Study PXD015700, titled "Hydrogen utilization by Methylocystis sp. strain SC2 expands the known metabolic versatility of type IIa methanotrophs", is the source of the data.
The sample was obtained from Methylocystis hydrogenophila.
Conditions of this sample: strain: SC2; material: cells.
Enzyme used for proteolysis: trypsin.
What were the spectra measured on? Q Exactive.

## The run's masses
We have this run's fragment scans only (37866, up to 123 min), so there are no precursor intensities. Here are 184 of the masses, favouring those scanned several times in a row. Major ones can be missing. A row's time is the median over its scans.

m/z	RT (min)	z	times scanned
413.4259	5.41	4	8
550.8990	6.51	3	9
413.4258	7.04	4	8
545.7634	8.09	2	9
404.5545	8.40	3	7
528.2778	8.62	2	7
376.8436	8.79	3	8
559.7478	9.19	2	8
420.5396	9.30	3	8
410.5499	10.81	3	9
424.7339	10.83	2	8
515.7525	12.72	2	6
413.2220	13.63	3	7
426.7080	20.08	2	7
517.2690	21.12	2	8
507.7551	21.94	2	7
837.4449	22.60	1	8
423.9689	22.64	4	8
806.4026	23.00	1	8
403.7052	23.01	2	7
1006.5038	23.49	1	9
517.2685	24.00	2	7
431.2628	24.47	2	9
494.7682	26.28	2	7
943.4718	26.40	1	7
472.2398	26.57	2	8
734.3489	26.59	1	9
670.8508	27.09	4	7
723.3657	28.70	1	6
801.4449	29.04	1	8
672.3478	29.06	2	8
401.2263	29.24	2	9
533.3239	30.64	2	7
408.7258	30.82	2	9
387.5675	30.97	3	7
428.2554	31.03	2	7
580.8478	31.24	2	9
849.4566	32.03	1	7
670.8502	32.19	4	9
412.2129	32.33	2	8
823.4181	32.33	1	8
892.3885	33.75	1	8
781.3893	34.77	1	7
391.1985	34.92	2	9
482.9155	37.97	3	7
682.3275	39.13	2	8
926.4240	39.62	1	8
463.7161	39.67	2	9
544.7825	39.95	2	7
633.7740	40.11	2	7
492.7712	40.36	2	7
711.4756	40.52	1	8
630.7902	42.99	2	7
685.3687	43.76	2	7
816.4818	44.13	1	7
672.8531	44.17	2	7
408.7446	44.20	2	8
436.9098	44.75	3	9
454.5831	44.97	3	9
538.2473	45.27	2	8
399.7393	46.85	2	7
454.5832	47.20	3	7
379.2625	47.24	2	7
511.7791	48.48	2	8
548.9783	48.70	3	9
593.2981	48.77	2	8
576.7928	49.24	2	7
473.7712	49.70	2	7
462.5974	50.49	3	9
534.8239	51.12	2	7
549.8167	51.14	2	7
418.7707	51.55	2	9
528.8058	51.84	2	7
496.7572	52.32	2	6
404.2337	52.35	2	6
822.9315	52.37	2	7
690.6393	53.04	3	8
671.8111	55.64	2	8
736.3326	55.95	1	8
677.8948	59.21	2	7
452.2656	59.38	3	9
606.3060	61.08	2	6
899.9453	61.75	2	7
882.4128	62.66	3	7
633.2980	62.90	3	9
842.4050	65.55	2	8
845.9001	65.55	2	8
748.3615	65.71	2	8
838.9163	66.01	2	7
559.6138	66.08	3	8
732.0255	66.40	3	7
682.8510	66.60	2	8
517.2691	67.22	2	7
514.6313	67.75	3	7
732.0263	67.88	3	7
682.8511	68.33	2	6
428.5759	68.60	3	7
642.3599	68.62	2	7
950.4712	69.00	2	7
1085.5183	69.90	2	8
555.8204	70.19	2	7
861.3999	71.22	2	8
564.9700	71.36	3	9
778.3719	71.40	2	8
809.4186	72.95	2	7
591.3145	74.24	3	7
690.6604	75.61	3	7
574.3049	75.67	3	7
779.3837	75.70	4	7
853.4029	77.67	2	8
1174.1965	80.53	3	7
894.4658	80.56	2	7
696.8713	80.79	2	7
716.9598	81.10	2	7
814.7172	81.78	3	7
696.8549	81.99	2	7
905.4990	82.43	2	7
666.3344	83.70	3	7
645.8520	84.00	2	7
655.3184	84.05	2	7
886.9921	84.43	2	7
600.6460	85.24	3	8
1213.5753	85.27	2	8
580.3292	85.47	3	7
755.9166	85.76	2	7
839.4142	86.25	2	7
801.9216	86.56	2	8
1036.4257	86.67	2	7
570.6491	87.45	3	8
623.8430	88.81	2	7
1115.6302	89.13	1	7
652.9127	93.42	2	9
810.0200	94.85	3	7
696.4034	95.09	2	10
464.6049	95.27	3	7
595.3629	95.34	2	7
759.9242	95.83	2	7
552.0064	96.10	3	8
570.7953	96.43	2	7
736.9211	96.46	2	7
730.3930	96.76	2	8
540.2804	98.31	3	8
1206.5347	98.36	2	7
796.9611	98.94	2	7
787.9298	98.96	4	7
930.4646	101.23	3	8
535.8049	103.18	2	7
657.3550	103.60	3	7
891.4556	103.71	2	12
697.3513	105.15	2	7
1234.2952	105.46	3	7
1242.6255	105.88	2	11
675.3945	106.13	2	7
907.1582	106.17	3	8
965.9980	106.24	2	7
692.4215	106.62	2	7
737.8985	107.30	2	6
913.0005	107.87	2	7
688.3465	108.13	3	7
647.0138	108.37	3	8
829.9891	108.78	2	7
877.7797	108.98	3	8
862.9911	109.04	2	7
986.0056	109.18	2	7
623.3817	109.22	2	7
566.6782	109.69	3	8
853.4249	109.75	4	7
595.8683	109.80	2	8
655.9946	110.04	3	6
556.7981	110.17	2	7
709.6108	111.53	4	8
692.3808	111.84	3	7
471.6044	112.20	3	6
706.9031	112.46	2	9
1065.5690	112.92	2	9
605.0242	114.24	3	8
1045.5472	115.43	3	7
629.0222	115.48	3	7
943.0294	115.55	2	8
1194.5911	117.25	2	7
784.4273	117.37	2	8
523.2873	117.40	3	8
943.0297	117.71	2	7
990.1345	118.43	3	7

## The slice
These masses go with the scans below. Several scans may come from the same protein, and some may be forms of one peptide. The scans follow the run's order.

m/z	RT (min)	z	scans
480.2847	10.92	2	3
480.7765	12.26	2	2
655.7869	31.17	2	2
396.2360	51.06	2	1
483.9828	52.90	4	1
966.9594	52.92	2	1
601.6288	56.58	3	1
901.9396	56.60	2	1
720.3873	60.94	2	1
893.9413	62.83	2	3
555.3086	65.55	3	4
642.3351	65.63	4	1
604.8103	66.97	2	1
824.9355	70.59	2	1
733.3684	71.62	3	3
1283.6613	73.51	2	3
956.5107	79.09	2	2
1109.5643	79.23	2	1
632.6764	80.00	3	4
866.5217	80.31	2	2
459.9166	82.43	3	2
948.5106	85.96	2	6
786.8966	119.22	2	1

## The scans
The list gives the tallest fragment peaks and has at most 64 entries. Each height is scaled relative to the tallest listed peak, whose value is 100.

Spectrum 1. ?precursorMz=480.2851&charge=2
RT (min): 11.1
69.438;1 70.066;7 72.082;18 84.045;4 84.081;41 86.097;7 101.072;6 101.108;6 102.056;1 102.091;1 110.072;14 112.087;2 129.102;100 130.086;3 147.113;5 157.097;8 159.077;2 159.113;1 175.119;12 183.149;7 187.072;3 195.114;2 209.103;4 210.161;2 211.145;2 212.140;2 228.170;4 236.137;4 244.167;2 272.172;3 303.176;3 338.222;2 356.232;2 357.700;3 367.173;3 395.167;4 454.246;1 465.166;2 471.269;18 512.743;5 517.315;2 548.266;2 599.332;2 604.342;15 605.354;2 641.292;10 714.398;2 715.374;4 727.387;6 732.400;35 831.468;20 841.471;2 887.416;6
Proposed sequence: KVQSTLQR [very strong]
What each peak is:
y1	175.119
y2	303.176
y4	517.315
y5	604.342
y6	732.400
y7	831.468
b2	228.170
b3	356.232
y6-H2O	714.398
y6-NH3	715.374
y6-H2O++	357.700
b2-H2O	210.161
b2-NH3	211.145
b3-H2O	338.222
a1	101.108
imm V	72.082
imm Q-NH3	84.045
imm K-NH3	84.081
imm L/I	86.097
imm Q	101.072
imm R-NH3	112.087

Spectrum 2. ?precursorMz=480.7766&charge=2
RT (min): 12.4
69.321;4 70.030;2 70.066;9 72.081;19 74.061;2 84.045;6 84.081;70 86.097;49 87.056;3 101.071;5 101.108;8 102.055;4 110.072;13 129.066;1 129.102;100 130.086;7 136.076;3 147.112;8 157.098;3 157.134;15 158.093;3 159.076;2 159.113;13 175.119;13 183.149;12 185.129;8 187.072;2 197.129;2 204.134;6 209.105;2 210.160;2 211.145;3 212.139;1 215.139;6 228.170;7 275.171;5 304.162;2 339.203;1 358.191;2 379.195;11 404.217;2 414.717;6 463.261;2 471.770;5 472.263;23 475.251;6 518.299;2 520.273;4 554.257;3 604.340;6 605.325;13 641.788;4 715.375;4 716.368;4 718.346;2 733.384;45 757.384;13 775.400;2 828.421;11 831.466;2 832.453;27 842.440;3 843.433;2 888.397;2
Relative to scan 1, the neutral mass is about 0.98 Da heavier. The peaks in common include that scan's b2 and y1. Shifted by that mass: scan 1's y2 to 304.162, y4 to 518.299, y5 to 605.325, y6 to 733.384, y7 to 832.453.
Proposed sequence: KVQSTLQ[Deamidated]R [very strong]
What each peak is:
y1	175.119
y2	304.162
y4	518.299
y5	605.325
y6	733.384
y7	832.453
b2	228.170
y1-NH3	158.093
y6-H2O	715.375
y6-H2O++	358.191
b2-H2O	210.160
b2-NH3	211.145
b3-NH3	339.203
a1	101.108
precursor-H2O++	471.770
precursor-NH3++	472.263
imm V	72.081
imm T	74.061
imm Q-NH3	84.045
imm K-NH3	84.081
imm L/I	86.097
imm Q	101.071

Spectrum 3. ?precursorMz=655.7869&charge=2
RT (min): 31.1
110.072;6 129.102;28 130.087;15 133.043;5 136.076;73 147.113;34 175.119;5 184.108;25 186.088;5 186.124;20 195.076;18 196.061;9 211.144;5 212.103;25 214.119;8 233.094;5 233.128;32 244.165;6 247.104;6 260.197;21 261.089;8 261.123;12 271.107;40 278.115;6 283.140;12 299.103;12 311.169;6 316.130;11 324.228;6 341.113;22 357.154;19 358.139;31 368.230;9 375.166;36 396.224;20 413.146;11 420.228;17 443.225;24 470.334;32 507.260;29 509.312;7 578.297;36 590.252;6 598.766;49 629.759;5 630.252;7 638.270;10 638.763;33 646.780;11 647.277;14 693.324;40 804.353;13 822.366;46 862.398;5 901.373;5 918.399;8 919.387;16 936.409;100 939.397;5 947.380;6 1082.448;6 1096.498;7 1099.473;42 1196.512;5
Proposed sequence: NPYNEDASC[Carbamidomethyl]LK [very strong]
What each peak is:
y1	147.113
y2	260.197
y3	420.228
y4	507.260
y5	578.297
y6	693.324
y7	822.366
y8	936.409
y9	1099.473
y10++	598.766
b2	212.103
b3	375.166
y1-H2O	129.102
y1-NH3	130.087
y7-H2O	804.353
y8-H2O	918.399
y8-NH3	919.387
y9-NH3	1082.448
y10-NH3++	590.252
b2-NH3	195.076
b3-H2O	357.154
b3-NH3	358.139
a2	184.108
precursor-H2O++	646.780
precursor-NH3++	647.277
int PY-CO	233.128
int PY	261.123
int YN	278.115
imm C(cam)	133.043
imm Y	136.076

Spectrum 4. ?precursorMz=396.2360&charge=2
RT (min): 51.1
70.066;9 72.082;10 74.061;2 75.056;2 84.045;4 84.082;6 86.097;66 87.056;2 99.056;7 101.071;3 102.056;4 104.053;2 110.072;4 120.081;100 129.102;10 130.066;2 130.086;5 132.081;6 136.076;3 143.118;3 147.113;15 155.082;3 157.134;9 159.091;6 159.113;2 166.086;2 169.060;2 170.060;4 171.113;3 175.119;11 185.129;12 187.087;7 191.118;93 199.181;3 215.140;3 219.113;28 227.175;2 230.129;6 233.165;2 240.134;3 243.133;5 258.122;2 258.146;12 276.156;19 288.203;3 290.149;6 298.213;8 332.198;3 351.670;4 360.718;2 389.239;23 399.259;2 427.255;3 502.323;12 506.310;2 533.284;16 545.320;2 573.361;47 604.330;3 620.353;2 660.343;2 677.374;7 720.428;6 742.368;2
Proposed sequence: AFAIIEK [very strong]
What each peak is:
y1	147.113
y2	276.156
y3	389.239
y4	502.323
y5	573.361
y6	720.428
y6++	360.718
b2	219.113
b3	290.149
y1-H2O	129.102
y1-NH3	130.086
y2-H2O	258.146
a2	191.118
int AI-CO	157.134
int AI	185.129
int II-CO	199.181
int IE-CO	215.140
int II	227.175
int IE	243.133
int AII	298.213
int FAI	332.198
int AIIE	427.255
imm E-H2O	84.045
imm K-NH3	84.082
imm L/I	86.097
imm E	102.056
imm F	120.081

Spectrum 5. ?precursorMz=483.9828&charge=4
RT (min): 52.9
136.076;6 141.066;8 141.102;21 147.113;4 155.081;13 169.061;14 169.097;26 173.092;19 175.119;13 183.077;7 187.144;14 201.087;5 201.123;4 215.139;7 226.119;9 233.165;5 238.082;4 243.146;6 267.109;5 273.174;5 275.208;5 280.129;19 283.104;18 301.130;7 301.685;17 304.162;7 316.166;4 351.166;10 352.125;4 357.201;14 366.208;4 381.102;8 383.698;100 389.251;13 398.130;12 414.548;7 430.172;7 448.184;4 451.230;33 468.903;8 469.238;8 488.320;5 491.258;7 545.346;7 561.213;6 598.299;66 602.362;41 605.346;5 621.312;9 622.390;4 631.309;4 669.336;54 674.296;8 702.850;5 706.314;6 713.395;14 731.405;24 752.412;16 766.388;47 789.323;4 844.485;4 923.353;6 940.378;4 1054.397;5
Proposed sequence: EGNDLYHEMIEGGVNKK [very strong]
What each peak is:
y1	147.113
y2	275.208
y3	389.251
y4	488.320
y5	545.346
y5++	273.174
y6	602.362
y6++	301.685
y7	731.405
y7++	366.208
y8	844.485
y11+++	414.548
y12++	702.850
y12+++	468.903
y7-H2O	713.395
y7-H2O++	357.201
b2-H2O	169.061
b3-H2O	283.104
b4-H2O	398.130
b8-H2O	940.378
int YHE	430.172
int YHEM	561.213
imm Y	136.076
y12+++ 13C	469.238

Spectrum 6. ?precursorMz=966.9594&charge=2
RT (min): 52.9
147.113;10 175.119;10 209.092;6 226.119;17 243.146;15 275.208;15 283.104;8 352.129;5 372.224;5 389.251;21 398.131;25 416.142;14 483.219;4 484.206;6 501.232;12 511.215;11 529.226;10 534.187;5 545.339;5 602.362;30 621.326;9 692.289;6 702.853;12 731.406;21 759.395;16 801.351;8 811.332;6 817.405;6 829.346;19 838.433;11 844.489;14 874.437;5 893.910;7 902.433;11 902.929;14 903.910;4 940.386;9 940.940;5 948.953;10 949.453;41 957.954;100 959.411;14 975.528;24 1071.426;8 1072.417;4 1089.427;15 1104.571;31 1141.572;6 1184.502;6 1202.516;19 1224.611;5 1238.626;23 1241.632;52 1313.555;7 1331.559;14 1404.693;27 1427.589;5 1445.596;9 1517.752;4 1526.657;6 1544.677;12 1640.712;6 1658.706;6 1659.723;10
The same neutral mass as scan 5, in a different charge state and at about the same time. Shared peaks include scan 5's y1, y2, y3, y5, y6, y7, y8 and y12++.
Proposed sequence: EGNDLYHEMIEGGVNKK [very strong]
What each peak is:
y1	147.113
y2	275.208
y3	389.251
y5	545.339
y6	602.362
y7	731.406
y8	844.489
y9	975.528
y10	1104.571
y11	1241.632
y11++	621.326
y12	1404.693
y12++	702.853
y13++	759.395
y16++	902.433
b4	416.142
b5	529.226
b6	692.289
b7	829.346
b9	1089.427
b10	1202.516
b11	1331.559
b13	1445.596
b14	1544.677
b15	1658.706
b16++	893.910
y3-NH3	372.224
y11-NH3	1224.611
b3-H2O	283.104
b4-H2O	398.131
b5-H2O	511.215
b7-H2O	811.332
b8-H2O	940.386
b9-H2O	1071.426
b10-H2O	1184.502
b11-H2O	1313.555
b13-H2O	1427.589
b14-H2O	1526.657
b15-H2O	1640.712
a5	501.232
a7	801.351
precursor-H2O++	957.954
int NK	243.146
y16++ 13C	902.929
b15 13C	1659.723

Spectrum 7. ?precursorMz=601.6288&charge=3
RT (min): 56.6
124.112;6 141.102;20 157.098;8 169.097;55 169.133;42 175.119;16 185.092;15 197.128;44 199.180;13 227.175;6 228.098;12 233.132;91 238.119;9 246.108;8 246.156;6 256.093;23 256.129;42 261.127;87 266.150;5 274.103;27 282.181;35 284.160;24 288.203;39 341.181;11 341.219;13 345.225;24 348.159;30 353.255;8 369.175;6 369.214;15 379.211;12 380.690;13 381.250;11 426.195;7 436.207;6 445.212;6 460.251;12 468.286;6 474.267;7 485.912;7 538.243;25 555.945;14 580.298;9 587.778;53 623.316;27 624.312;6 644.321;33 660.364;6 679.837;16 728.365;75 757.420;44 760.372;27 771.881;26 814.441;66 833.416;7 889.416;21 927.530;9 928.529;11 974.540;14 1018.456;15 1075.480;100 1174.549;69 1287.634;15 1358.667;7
Proposed sequence: M[Oxidation]LSPAIVGEEHYDVAR [very strong]
What each peak is:
y1	175.119
y2	246.156
y3	345.225
y4	460.251
y5	623.316
y6	760.372
y6++	380.690
y7	889.416
y8	1018.456
y9	1075.480
y9++	538.243
y10	1174.549
y10++	587.778
y11	1287.634
y11++	644.321
y12	1358.667
y12++	679.837
y13++	728.365
y13+++	485.912
y14++	771.881
b2	261.127
b3	348.159
b4	445.212
y7-H2O++	436.207
b2-CH4SO	197.128
b3-CH4SO	284.160
a2	233.132
precursor-CH4SO+++	580.298
int PA-CO	141.102
int VG	157.098
int PA	169.097
int SP	185.092
int SPA-H2O	238.119
int SPA	256.129
int PAI	282.181
int AIVG	341.219
int LSPA	369.214
int PAIV	381.250
Probably co-isolated: DGTLGPSVADIR, 2+, precursor 600.81. Ions: b3 274.103, y2 288.203, y4 474.267, y6 660.364, y7 757.420, y8 814.441, y9 927.530

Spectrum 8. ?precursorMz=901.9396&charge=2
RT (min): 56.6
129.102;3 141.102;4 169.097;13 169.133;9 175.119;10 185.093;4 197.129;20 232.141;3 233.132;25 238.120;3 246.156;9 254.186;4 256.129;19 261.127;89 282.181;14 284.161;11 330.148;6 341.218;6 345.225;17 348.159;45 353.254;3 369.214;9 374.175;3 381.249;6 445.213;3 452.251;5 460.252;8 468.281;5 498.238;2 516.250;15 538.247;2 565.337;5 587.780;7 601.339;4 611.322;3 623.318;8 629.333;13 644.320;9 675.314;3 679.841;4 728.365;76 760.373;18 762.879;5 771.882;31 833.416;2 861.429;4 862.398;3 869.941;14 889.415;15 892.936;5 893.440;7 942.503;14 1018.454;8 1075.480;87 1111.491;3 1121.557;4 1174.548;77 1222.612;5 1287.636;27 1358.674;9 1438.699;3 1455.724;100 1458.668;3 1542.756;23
The same neutral mass as scan 7, in a different charge state and at about the same time. Shared peaks include scan 7's y10, y10++, y11, y11++, y12, y12++, y13++ and y14++.
Proposed sequence: M[Oxidation]LSPAIVGEEHYDVAR [very strong]
What each peak is:
y1	175.119
y2	246.156
y3	345.225
y4	460.252
y5	623.318
y6	760.373
y7	889.415
y8	1018.454
y9	1075.480
y9++	538.247
y10	1174.548
y10++	587.780
y11	1287.636
y11++	644.320
y12	1358.674
y12++	679.841
y13	1455.724
y13++	728.365
y14	1542.756
y14++	771.882
b2	261.127
b3	348.159
b4	445.213
b5	516.250
b6	629.333
b13	1458.668
y13-NH3	1438.699
y14-H2O++	762.879
b2-CH4SO	197.129
b3-CH4SO	284.161
b3-H2O	330.148
b5-CH4SO	452.251
b5-H2O	498.238
b6-CH4SO	565.337
b6-H2O	611.322
a2	233.132
a6	601.339
precursor-CH4SO++	869.941
precursor-H2O++	892.936
int PA-CO	141.102
int PA	169.097
int SP	185.093
int SPA-H2O	238.120
int SPA	256.129
int PAI	282.181
int AIVG	341.218
int LSPA	369.214
int PAIV	381.249
precursor-H2O++ 13C	893.440

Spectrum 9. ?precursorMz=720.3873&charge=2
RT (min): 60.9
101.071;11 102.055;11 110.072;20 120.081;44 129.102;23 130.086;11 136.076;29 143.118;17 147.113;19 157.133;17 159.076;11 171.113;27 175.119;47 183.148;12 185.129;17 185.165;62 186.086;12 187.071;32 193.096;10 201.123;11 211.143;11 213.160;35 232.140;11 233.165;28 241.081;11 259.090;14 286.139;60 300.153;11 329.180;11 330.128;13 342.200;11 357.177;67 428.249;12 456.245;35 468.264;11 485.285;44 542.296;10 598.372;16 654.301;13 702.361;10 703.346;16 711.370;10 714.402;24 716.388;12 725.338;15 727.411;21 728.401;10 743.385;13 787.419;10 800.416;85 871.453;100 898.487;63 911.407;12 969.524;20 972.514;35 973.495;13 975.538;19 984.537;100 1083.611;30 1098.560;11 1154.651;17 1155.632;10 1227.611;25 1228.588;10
Proposed sequence: GEVAVIAGFQGVHR [very strong]
What each peak is:
y1	175.119
y4	468.264
y7	800.416
y8	871.453
y9	984.537
y10	1083.611
y11	1154.651
b2	187.071
b3	286.139
b4	357.177
b5	456.245
b10	972.514
a2	159.076
a4	329.180
a5	428.249
int VA-CO	143.118
int IA-CO	157.133
int VA	171.113
int IA	185.129
int QG	186.086
int EVA	300.153
imm Q	101.071
imm E	102.055
imm H	110.072
imm F	120.081
Probably co-isolated: VIEEAPSPLLDEK, 2+, precursor 720.38. Ions: y1 147.113, b2 213.160, b3 342.200, y6 714.402, y8 898.487, y9 969.524, y10 1098.560, y11 1227.611

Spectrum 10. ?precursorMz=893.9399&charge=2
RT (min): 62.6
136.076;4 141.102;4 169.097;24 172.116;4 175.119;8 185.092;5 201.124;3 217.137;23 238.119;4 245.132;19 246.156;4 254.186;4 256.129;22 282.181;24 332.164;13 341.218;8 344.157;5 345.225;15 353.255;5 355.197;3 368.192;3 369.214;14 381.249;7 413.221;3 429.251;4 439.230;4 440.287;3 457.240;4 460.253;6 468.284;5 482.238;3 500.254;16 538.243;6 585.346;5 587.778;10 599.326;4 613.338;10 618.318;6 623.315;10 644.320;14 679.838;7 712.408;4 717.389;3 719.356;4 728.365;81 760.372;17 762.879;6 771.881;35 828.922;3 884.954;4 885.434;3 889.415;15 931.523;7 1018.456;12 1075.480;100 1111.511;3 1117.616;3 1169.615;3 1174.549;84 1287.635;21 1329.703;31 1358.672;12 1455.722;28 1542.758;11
Relative to scan 7, this peptide measures about 16.00 Da lighter. Recurring here: that scan's y10, y10++, y11, y11++, y12, y12++, y13++ and y14++. Moved by the same mass: scan 7's b2 to 245.132, b3 to 332.164.
Proposed sequence: MLSPAIVGEEHYDVAR [very strong]
What each peak is:
y1	175.119
y2	246.156
y3	345.225
y4	460.253
y5	623.315
y6	760.372
y7	889.415
y8	1018.456
y9	1075.480
y9++	538.243
y10	1174.549
y10++	587.778
y11	1287.635
y11++	644.320
y12	1358.672
y12++	679.838
y13	1455.722
y13++	728.365
y14	1542.758
y14++	771.881
b2	245.132
b3	332.164
b5	500.254
b6	613.338
b7	712.408
y13-H2O++	719.356
y14-H2O++	762.879
b5-H2O	482.238
a2	217.137
a6	585.346
precursor-NH3++	885.434
int PA-CO	141.102
int PA	169.097
int SP	185.092
int LS	201.124
int SPA-H2O	238.119
int SPA	256.129
int PAI	282.181
int AIVG	341.218
int LSPA	369.214
int PAIV	381.249
imm Y	136.076

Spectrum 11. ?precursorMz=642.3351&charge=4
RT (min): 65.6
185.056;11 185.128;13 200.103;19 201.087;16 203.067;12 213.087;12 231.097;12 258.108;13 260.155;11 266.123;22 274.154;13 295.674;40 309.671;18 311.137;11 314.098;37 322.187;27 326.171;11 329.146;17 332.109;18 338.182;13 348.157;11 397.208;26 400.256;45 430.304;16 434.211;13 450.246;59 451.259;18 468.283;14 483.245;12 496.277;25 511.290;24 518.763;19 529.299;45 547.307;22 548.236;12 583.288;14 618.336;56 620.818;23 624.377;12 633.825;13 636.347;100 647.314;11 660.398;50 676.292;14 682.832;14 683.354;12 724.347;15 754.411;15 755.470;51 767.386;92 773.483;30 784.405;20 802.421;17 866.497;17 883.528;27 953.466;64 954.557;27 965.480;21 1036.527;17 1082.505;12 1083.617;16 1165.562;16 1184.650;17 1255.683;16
Proposed sequence: AIHQPAPSYAEQATEAQILETGIK [very strong]
What each peak is:
y6	660.398
y7	773.483
b2	185.128
b3	322.187
b4	450.246
b5++	274.154
b6	618.336
b6++	309.671
b8	802.421
b9	965.480
b9++	483.245
b10	1036.527
b10++	518.763
b11	1165.562
b11++	583.288
b12++	647.314
b13++	682.832
y4-H2O	400.256
y7-H2O	755.470
y8-H2O	883.528
y9-H2O	954.557
y11-H2O	1184.650
y12-H2O	1255.683
b8-H2O	784.405
b14-H2O++	724.347
int QA	200.103
int AE	201.087
int TE-H2O	213.087
int TE	231.097
int EQ	258.108
int HQ	266.123
int AEQ-H2O	311.137
int AEQ	329.146
int PSY	348.157
int HQPA	434.211
int PSYAE	548.236
int PSYAEQ	676.292

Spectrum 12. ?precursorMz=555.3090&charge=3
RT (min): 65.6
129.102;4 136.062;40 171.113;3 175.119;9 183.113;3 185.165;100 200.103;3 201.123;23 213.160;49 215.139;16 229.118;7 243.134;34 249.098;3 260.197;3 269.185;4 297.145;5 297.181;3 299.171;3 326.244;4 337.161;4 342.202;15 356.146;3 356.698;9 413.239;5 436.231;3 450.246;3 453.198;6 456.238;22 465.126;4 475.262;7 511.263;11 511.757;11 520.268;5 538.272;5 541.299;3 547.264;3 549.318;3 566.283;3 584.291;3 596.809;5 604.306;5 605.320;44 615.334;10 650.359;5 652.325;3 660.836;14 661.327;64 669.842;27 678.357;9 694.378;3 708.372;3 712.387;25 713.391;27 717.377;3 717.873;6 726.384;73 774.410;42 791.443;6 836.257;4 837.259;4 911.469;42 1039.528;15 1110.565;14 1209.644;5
Proposed sequence: LVLEVAQHLGENSVR [very strong]
What each peak is:
y1	175.119
y4	475.262
y5	604.306
y6	661.327
y7	774.410
y8	911.469
y8++	456.238
y9	1039.528
y9++	520.268
y10	1110.565
y11	1209.644
y11++	605.320
y12++	669.842
y13++	726.384
b2	213.160
b3	326.244
y9-H2O++	511.263
y9-NH3++	511.757
y11-NH3++	596.809
y12-H2O++	660.836
y13-H2O++	717.377
y13-NH3++	717.873
a2	185.165
int VA	171.113
int AQ	200.103
int EV-CO	201.123
int LE-CO	215.139
int EV	229.118
int LE	243.134
int VAQ	299.171
int AQH	337.161
int VLE	342.202
int LEVA	413.239
int VAQH	436.231
int AQHL	450.246

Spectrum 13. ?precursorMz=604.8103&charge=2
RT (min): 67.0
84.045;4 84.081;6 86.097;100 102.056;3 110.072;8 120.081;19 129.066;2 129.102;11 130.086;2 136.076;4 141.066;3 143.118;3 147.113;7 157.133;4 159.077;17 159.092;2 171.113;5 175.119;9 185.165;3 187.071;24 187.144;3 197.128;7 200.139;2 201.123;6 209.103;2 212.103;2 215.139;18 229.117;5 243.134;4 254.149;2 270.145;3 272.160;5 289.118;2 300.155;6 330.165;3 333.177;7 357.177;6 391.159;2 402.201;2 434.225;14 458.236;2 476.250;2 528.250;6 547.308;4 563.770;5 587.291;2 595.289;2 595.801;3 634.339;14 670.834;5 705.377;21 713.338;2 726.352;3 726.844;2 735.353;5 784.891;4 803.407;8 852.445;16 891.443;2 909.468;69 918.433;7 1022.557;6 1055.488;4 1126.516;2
Proposed sequence: DAIGFASITGEK [very strong]
What each peak is:
y1	147.113
y3	333.177
y4	434.225
y5	547.308
y6	634.339
y7	705.377
y8	852.445
y9	909.468
y10	1022.557
b2	187.071
b3	300.155
b4	357.177
y1-H2O	129.102
y1-NH3	130.086
a2	159.077
a3	272.160
precursor-H2O++	595.801
int IG-CO	143.118
int IG	171.113
int IT-CO	187.144
int IT-H2O	197.128
int SI	201.123
int IT	215.139
imm E-H2O	84.045
imm K-NH3	84.081
imm L/I	86.097
imm E	102.056
imm F	120.081

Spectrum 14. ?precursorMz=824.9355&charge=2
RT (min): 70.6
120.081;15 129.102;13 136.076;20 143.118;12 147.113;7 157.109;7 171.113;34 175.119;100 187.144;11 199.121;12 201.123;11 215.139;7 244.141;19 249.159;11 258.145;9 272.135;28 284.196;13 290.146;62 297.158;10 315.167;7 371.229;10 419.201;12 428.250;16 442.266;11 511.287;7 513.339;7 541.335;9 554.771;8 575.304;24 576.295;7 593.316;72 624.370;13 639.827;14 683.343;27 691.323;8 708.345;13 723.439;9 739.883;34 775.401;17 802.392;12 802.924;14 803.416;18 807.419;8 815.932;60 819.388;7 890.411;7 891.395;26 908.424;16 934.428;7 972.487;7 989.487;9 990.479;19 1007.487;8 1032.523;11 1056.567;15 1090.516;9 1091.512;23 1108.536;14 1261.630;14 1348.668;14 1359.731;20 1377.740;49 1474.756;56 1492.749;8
Proposed sequence: VALSGLTVAEDFRDR [very strong]
What each peak is:
y1	175.119
y2	290.146
y4	593.316
y5	708.345
y7	908.424
y8	1007.487
y9	1108.536
y9++	554.771
y11++	639.827
y12++	683.343
y13++	739.883
y14++	775.401
b2	171.113
b3	284.196
b4	371.229
b5	428.250
b6	541.335
b11	1056.567
b13	1359.731
b14	1474.756
y1-H2O	157.109
y2-H2O	272.135
y4-H2O	575.304
y4-NH3	576.295
y5-NH3	691.323
y7-H2O	890.411
y7-NH3	891.395
y8-H2O	989.487
y9-H2O	1090.516
y9-NH3	1091.512
y11-NH3	1261.630
b7-H2O	624.370
b8-H2O	723.439
a2	143.118
a6	513.339
precursor-H2O++	815.932
int LT-CO	187.144
int LS	201.123
int LT	215.139
int LSG	258.145
int DFR	419.201
imm F	120.081

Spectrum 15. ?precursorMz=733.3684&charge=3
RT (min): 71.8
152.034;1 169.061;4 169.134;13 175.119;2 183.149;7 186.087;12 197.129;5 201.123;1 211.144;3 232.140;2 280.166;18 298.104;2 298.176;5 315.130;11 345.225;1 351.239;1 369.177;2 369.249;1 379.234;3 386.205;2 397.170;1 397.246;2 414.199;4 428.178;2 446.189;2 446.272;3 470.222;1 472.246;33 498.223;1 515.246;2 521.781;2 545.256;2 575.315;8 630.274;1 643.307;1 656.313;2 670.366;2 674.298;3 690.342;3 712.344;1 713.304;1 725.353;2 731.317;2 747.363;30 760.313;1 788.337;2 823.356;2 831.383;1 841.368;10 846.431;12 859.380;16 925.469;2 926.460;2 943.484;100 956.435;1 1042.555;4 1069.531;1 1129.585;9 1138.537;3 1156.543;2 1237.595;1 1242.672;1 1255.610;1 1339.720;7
Proposed sequence: GQEVTDTGAPISVPVGDETLGR [very strong]
What each peak is:
y1	175.119
y2	232.140
y3	345.225
y4	446.272
y5	575.315
y6	690.342
y7	747.363
y8	846.431
y9	943.484
y9++	472.246
y10	1042.555
y10++	521.781
y11	1129.585
y12	1242.672
y13	1339.720
y13++	670.366
b2	186.087
b3	315.130
b4	414.199
b5	515.246
b6	630.274
b7	731.317
b8	788.337
b9	859.380
b10	956.435
b12	1156.543
b13	1255.610
y9-H2O	925.469
y9-NH3	926.460
b2-NH3	169.061
b3-NH3	298.104
b4-NH3	397.170
b5-NH3	498.223
b7-H2O	713.304
b9-H2O	841.368
b12-H2O	1138.537
b13-H2O	1237.595
a4	386.205
a9	831.383
int VP-CO	169.134
int PI-CO	183.149
int VP	197.129
int VT	201.123
int PI	211.144
int PIS-H2O	280.166
int PIS	298.176
int PVGD	369.177
int PISV	397.246

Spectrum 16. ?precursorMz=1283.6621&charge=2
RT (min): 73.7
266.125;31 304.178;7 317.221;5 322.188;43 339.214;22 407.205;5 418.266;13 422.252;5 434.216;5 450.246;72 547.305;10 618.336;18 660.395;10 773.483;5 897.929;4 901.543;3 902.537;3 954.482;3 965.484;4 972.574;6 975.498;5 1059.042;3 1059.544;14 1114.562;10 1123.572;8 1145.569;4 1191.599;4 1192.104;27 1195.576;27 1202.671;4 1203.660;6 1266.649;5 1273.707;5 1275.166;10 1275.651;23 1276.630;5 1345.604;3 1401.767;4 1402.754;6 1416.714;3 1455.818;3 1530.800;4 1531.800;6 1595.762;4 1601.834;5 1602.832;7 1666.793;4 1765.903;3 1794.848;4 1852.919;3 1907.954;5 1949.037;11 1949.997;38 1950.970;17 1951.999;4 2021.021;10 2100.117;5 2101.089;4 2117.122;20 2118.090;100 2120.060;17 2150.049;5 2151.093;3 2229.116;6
Same neutral mass as scan 11, at another charge, but 8 min later. Recurring here: that scan's b3, b4, b6, b9, y6 and y7.
Proposed sequence: AIHQPAPSYAEQATEAQILETGIK [very strong]
What each peak is:
y3	317.221
y4	418.266
y6	660.395
y7	773.483
y8	901.543
y9	972.574
y11	1202.671
y12	1273.707
y13	1401.767
y14	1530.800
y15	1601.834
y20++	1059.042
y22++	1191.599
b3	322.188
b4	450.246
b5	547.305
b6	618.336
b9	965.484
y21-NH3++	1114.562
b3-H2O	304.178
b22-NH3++	1145.569
a4	422.252
precursor-NH3++	1275.166
int HQPA	434.216
y14 13C	1531.800
y15 13C	1602.832

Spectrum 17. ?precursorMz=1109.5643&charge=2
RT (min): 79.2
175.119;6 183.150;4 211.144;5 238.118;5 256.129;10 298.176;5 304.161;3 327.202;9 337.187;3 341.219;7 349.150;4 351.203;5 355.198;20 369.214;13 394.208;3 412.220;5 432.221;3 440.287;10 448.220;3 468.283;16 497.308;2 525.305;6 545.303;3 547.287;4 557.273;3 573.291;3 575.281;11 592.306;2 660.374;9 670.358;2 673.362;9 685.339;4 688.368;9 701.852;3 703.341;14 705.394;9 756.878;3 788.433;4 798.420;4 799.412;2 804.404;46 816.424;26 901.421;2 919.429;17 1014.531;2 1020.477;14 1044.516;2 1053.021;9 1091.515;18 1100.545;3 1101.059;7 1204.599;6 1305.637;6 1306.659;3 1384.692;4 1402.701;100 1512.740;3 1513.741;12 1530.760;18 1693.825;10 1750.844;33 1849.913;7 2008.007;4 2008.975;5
Proposed sequence: IPSAVGYQPTLATDMGALQER [very strong]
What each peak is:
y1	175.119
y2	304.161
y3	432.221
y4	545.303
y6	673.362
y7	804.404
y8	919.429
y9	1020.477
y10	1091.515
y11	1204.599
y12	1305.637
y13	1402.701
y13++	701.852
y14	1530.760
y15	1693.825
y16	1750.844
y17	1849.913
y20++	1053.021
b2	211.144
b3	298.176
b4	369.214
b5	468.283
b6	525.305
b7	688.368
b8	816.424
b10	1014.531
y8-H2O	901.421
y13-H2O	1384.692
y14-H2O	1512.740
y14-NH3	1513.741
y14-H2O++	756.878
y20-NH3++	1044.516
b4-H2O	351.203
b7-H2O	670.358
b8-H2O	798.420
a2	183.150
a4	341.219
a5	440.287
a6	497.308
a7	660.374
a8	788.433
precursor-NH3++	1101.059
int PSA-H2O	238.118
int PSA	256.129
int GYQ	349.150
int PSAV	355.198
int PSAVG	412.220
int VGYQ	448.220
int PSAVGY	575.281

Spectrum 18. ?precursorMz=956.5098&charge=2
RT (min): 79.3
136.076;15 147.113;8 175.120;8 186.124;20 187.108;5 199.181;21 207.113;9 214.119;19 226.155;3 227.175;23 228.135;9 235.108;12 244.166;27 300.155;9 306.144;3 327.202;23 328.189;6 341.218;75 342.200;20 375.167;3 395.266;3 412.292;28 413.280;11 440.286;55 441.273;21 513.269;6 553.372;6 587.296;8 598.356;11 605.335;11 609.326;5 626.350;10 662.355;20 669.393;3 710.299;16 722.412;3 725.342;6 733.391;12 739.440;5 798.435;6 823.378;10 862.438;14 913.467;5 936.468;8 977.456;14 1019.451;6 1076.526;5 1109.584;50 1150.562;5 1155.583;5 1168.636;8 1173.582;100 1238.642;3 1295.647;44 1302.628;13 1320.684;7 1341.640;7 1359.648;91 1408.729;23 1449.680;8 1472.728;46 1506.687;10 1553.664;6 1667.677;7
Proposed sequence: IINVIGEPVDEAGPM[Oxidation]LTK [very strong]
What each peak is:
y1	147.113
y5	605.335
y6	662.355
y7	733.391
y8	862.438
y9	977.456
y10	1076.526
y11	1173.582
y11++	587.296
y12	1302.628
y13	1359.648
y14	1472.728
b2	227.175
b3	341.218
b4	440.286
b5	553.372
b7	739.440
y6-CH4SO	598.356
y7-CH4SO	669.393
y8-CH4SO	798.435
y9-CH4SO	913.467
y11-CH4SO	1109.584
y13-CH4SO	1295.647
y13-H2O	1341.640
y14-CH4SO	1408.729
b7-NH3	722.412
a2	199.181
a4	412.292
int NV-CO	186.124
int NV	214.119
int IN	228.135
int IGE	300.155
int INV	327.202

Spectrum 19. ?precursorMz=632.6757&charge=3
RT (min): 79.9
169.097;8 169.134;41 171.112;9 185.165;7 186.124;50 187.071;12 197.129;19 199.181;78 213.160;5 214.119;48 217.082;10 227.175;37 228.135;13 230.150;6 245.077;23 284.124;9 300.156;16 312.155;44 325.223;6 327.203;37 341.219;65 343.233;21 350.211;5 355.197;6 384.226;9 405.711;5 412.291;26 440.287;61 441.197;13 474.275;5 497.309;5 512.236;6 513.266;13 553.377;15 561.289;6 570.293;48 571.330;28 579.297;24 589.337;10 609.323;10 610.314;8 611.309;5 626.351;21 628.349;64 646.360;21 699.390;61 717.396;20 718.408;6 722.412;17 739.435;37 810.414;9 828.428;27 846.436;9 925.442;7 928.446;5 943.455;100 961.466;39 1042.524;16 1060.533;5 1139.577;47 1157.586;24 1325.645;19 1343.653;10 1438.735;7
Relative to scan 18, this peptide measures about 16.00 Da lighter. Recurring here: scan 18's b2, b3, b4, b5 and b7. Shifted by that mass: scan 18's y5 to 589.337, y6 to 646.360, y7 to 717.396, y8 to 846.436, y9 to 961.466.
Proposed sequence: IINVIGEPVDEAGPMLTK [very strong]
What each peak is:
y5	589.337
y6	646.360
y7	717.396
y8	846.436
y9	961.466
y10	1060.533
y11	1157.586
y11++	579.297
y13	1343.653
b2	227.175
b3	341.219
b4	440.287
b5	553.377
b7	739.435
y2-H2O	230.150
y3-H2O	343.233
y4-H2O	474.275
y5-H2O	571.330
y6-H2O	628.349
y7-H2O	699.390
y8-H2O	828.428
y9-H2O	943.455
y10-H2O	1042.524
y11-H2O	1139.577
y11-H2O++	570.293
y13-H2O	1325.645
y14-H2O	1438.735
b7-NH3	722.412
a2	199.181
a4	412.291
int PV-CO	169.134
int IG	171.112
int VI-CO	185.165
int NV-CO	186.124
int GE	187.071
int PV	197.129
int VI	213.160
int NV	214.119
int DE-CO	217.082
int IN	228.135
int DE	245.077
int GEP	284.124
int IGE	300.156
int PVD	312.155
int INV	327.203
int NVIG	384.226
int EPVD	441.197
int PVDEA	512.236

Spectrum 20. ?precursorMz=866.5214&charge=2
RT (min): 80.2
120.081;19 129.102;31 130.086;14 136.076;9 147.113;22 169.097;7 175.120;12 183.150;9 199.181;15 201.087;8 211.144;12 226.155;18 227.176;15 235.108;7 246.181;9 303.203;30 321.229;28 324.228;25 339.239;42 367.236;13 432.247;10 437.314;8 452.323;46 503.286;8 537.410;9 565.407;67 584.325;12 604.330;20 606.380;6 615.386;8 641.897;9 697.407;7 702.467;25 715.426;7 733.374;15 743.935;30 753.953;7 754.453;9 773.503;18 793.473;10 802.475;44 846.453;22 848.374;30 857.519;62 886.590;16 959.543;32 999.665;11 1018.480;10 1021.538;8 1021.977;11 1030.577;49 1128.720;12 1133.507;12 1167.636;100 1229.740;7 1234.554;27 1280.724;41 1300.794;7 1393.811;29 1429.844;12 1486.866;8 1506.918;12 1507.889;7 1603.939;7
Proposed sequence: unidentified

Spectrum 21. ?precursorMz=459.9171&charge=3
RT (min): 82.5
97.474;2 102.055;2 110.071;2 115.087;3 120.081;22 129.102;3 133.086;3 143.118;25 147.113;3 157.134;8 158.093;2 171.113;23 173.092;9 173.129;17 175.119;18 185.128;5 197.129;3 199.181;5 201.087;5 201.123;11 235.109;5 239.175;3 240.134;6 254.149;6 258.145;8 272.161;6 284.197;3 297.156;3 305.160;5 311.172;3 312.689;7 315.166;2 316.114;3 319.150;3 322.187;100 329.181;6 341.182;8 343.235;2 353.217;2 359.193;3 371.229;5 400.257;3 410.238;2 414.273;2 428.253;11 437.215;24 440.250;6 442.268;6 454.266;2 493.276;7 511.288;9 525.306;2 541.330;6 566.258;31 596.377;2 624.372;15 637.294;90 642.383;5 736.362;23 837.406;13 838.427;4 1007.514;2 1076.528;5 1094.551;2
Relative to scan 14, this peptide measures about 271.13 Da lighter. Recurring here: scan 14's b2, b3, b4, b5, b6 and y1. Moved by the same mass: scan 14's y4 to 322.187 (y2 here), y5 to 437.215 (y3 here), y7 to 637.294 (y5 here), y8 to 736.362 (y6 here), y9 to 837.406 (y7 here).
Proposed sequence: VALSGLTVAEDFR [very strong]
What each peak is:
y1	175.119
y2	322.187
y3	437.215
y4	566.258
y5	637.294
y5++	319.150
y6	736.362
y7	837.406
y9	1007.514
y10	1094.551
b2	171.113
b3	284.197
b4	371.229
b5	428.253
b6	541.330
b7	642.383
y1-NH3	158.093
y2-NH3	305.160
y10-H2O	1076.528
b4-H2O	353.217
b5-H2O	410.238
b7-H2O	624.372
a2	143.118
a4	343.235
a5	400.257
int AL-CO	157.134
int AE-CO	173.092
int LS-CO	173.129
int AL	185.128
int AE	201.087
int LS	201.123
int LSG-H2O	240.134
int ALS-H2O	254.149
int LSG	258.145
int ALS	272.161
int AED	316.114
int ALSG	329.181
int SGLT	359.193
imm E	102.055
imm F	120.081

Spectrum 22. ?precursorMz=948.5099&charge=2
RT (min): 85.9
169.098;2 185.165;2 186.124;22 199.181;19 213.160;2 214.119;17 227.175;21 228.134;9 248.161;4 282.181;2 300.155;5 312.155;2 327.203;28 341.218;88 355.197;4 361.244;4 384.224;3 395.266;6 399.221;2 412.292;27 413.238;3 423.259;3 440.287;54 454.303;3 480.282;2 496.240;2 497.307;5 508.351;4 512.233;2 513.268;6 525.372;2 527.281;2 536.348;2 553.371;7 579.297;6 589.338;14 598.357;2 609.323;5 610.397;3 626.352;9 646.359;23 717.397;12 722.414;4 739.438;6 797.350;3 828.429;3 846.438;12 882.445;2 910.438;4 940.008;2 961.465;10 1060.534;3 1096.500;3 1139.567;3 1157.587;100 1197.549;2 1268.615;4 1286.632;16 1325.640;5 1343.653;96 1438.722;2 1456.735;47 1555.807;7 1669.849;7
Same neutral mass as scan 19, in a different charge state, but 6 min later. The peaks in common include scan 19's y6, y7, y8, y9, y10, y11, y11++ and y13.
Proposed sequence: IINVIGEPVDEAGPMLTK [very strong]
What each peak is:
y2	248.161
y3	361.244
y5	589.338
y6	646.359
y7	717.397
y8	846.438
y9	961.465
y10	1060.534
y11	1157.587
y11++	579.297
y12	1286.632
y13	1343.653
y14	1456.735
y15	1555.807
y16	1669.849
b2	227.175
b3	341.218
b4	440.287
b5	553.371
b6	610.397
b7	739.438
y8-H2O	828.429
y11-H2O	1139.567
y12-H2O	1268.615
y13-H2O	1325.640
y14-H2O	1438.722
b4-NH3	423.259
b5-NH3	536.348
b7-NH3	722.414
a2	199.181
a4	412.292
a5	525.372
int VI-CO	185.165
int NV-CO	186.124
int VI	213.160
int NV	214.119
int IN	228.134
int IGE	300.155
int PVD	312.155
int INV	327.203
int NVIG	384.224
int VIGE	399.221
int PVDEA	512.233

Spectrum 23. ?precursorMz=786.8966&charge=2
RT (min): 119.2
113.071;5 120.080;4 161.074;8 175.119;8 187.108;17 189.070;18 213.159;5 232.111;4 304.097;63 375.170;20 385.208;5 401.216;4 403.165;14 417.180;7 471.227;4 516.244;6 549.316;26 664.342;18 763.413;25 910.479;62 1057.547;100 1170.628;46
Proposed sequence: GMDVLFFVDNIFR [very strong]
What each peak is:
y1	175.119
y4	549.316
y5	664.342
y6	763.413
y7	910.479
y8	1057.547
y9	1170.628
b2	189.070
b3	304.097
b4	403.165
b5	516.244
a2	161.074
a4	375.170
int VL	213.159
imm F	120.080

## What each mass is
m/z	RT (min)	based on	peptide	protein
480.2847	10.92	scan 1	KVQSTLQR	atpD
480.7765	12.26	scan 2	KVQSTLQ[Deamidated]R	atpD
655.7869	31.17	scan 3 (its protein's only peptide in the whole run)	NPYNEDASC[Carbamidomethyl]LK	Cytochrome c-L (A0A9W6LUF6) (rests on one peptide)
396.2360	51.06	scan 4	AFAIIEK	Aspartokinase (A0A3G8M4U2)
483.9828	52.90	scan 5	EGNDLYHEMIEGGVNKK	atpD
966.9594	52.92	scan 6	EGNDLYHEMIEGGVNKK	atpD
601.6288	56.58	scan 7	M[Oxidation]LSPAIVGEEHYDVAR	atpD
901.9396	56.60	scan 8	M[Oxidation]LSPAIVGEEHYDVAR	atpD
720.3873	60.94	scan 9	GEVAVIAGFQGVHR	Aspartokinase (A0A3G8M4U2)
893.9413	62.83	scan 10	MLSPAIVGEEHYDVAR	atpD
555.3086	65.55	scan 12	LVLEVAQHLGENSVR	atpD
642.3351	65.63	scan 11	AIHQPAPSYAEQATEAQILETGIK	atpD
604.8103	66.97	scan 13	DAIGFASITGEK	Aspartokinase (A0A3G8M4U2)
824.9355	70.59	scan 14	VALSGLTVAEDFRDR	atpD
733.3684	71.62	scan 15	GQEVTDTGAPISVPVGDETLGR	atpD
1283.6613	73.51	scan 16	AIHQPAPSYAEQATEAQILETGIK	atpD
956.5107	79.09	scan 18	IINVIGEPVDEAGPM[Oxidation]LTK	atpD
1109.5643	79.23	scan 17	IPSAVGYQPTLATDMGALQER	atpD
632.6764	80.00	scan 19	IINVIGEPVDEAGPMLTK	atpD
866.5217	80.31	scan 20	unknown	-
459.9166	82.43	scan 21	VALSGLTVAEDFR	atpD
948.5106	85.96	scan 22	IINVIGEPVDEAGPMLTK	atpD
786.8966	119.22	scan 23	GMDVLFFVDNIFR	atpD

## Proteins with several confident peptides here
- Scans 1, 2, 5, 6, 7, 8, 10, 11, 12, 14, 15, 16, 17, 18, 19, 21, 22 and 23: 11 peptides of ATP synthase subunit beta (atpD, A0A3G8M5E6, Methylocystis rosea). These scans cover residues 42-56, 69-108, 112-135, 189-205, 230-257, 272-292 and 354-377 of its 475 residues.
- Scans 4, 9 and 13: 3 peptides of Aspartokinase (EHO51_06170, A0A3G8M4U2, Methylocystis rosea). These scans cover residues 128-141, 322-328 and 331-342 of its 410 residues.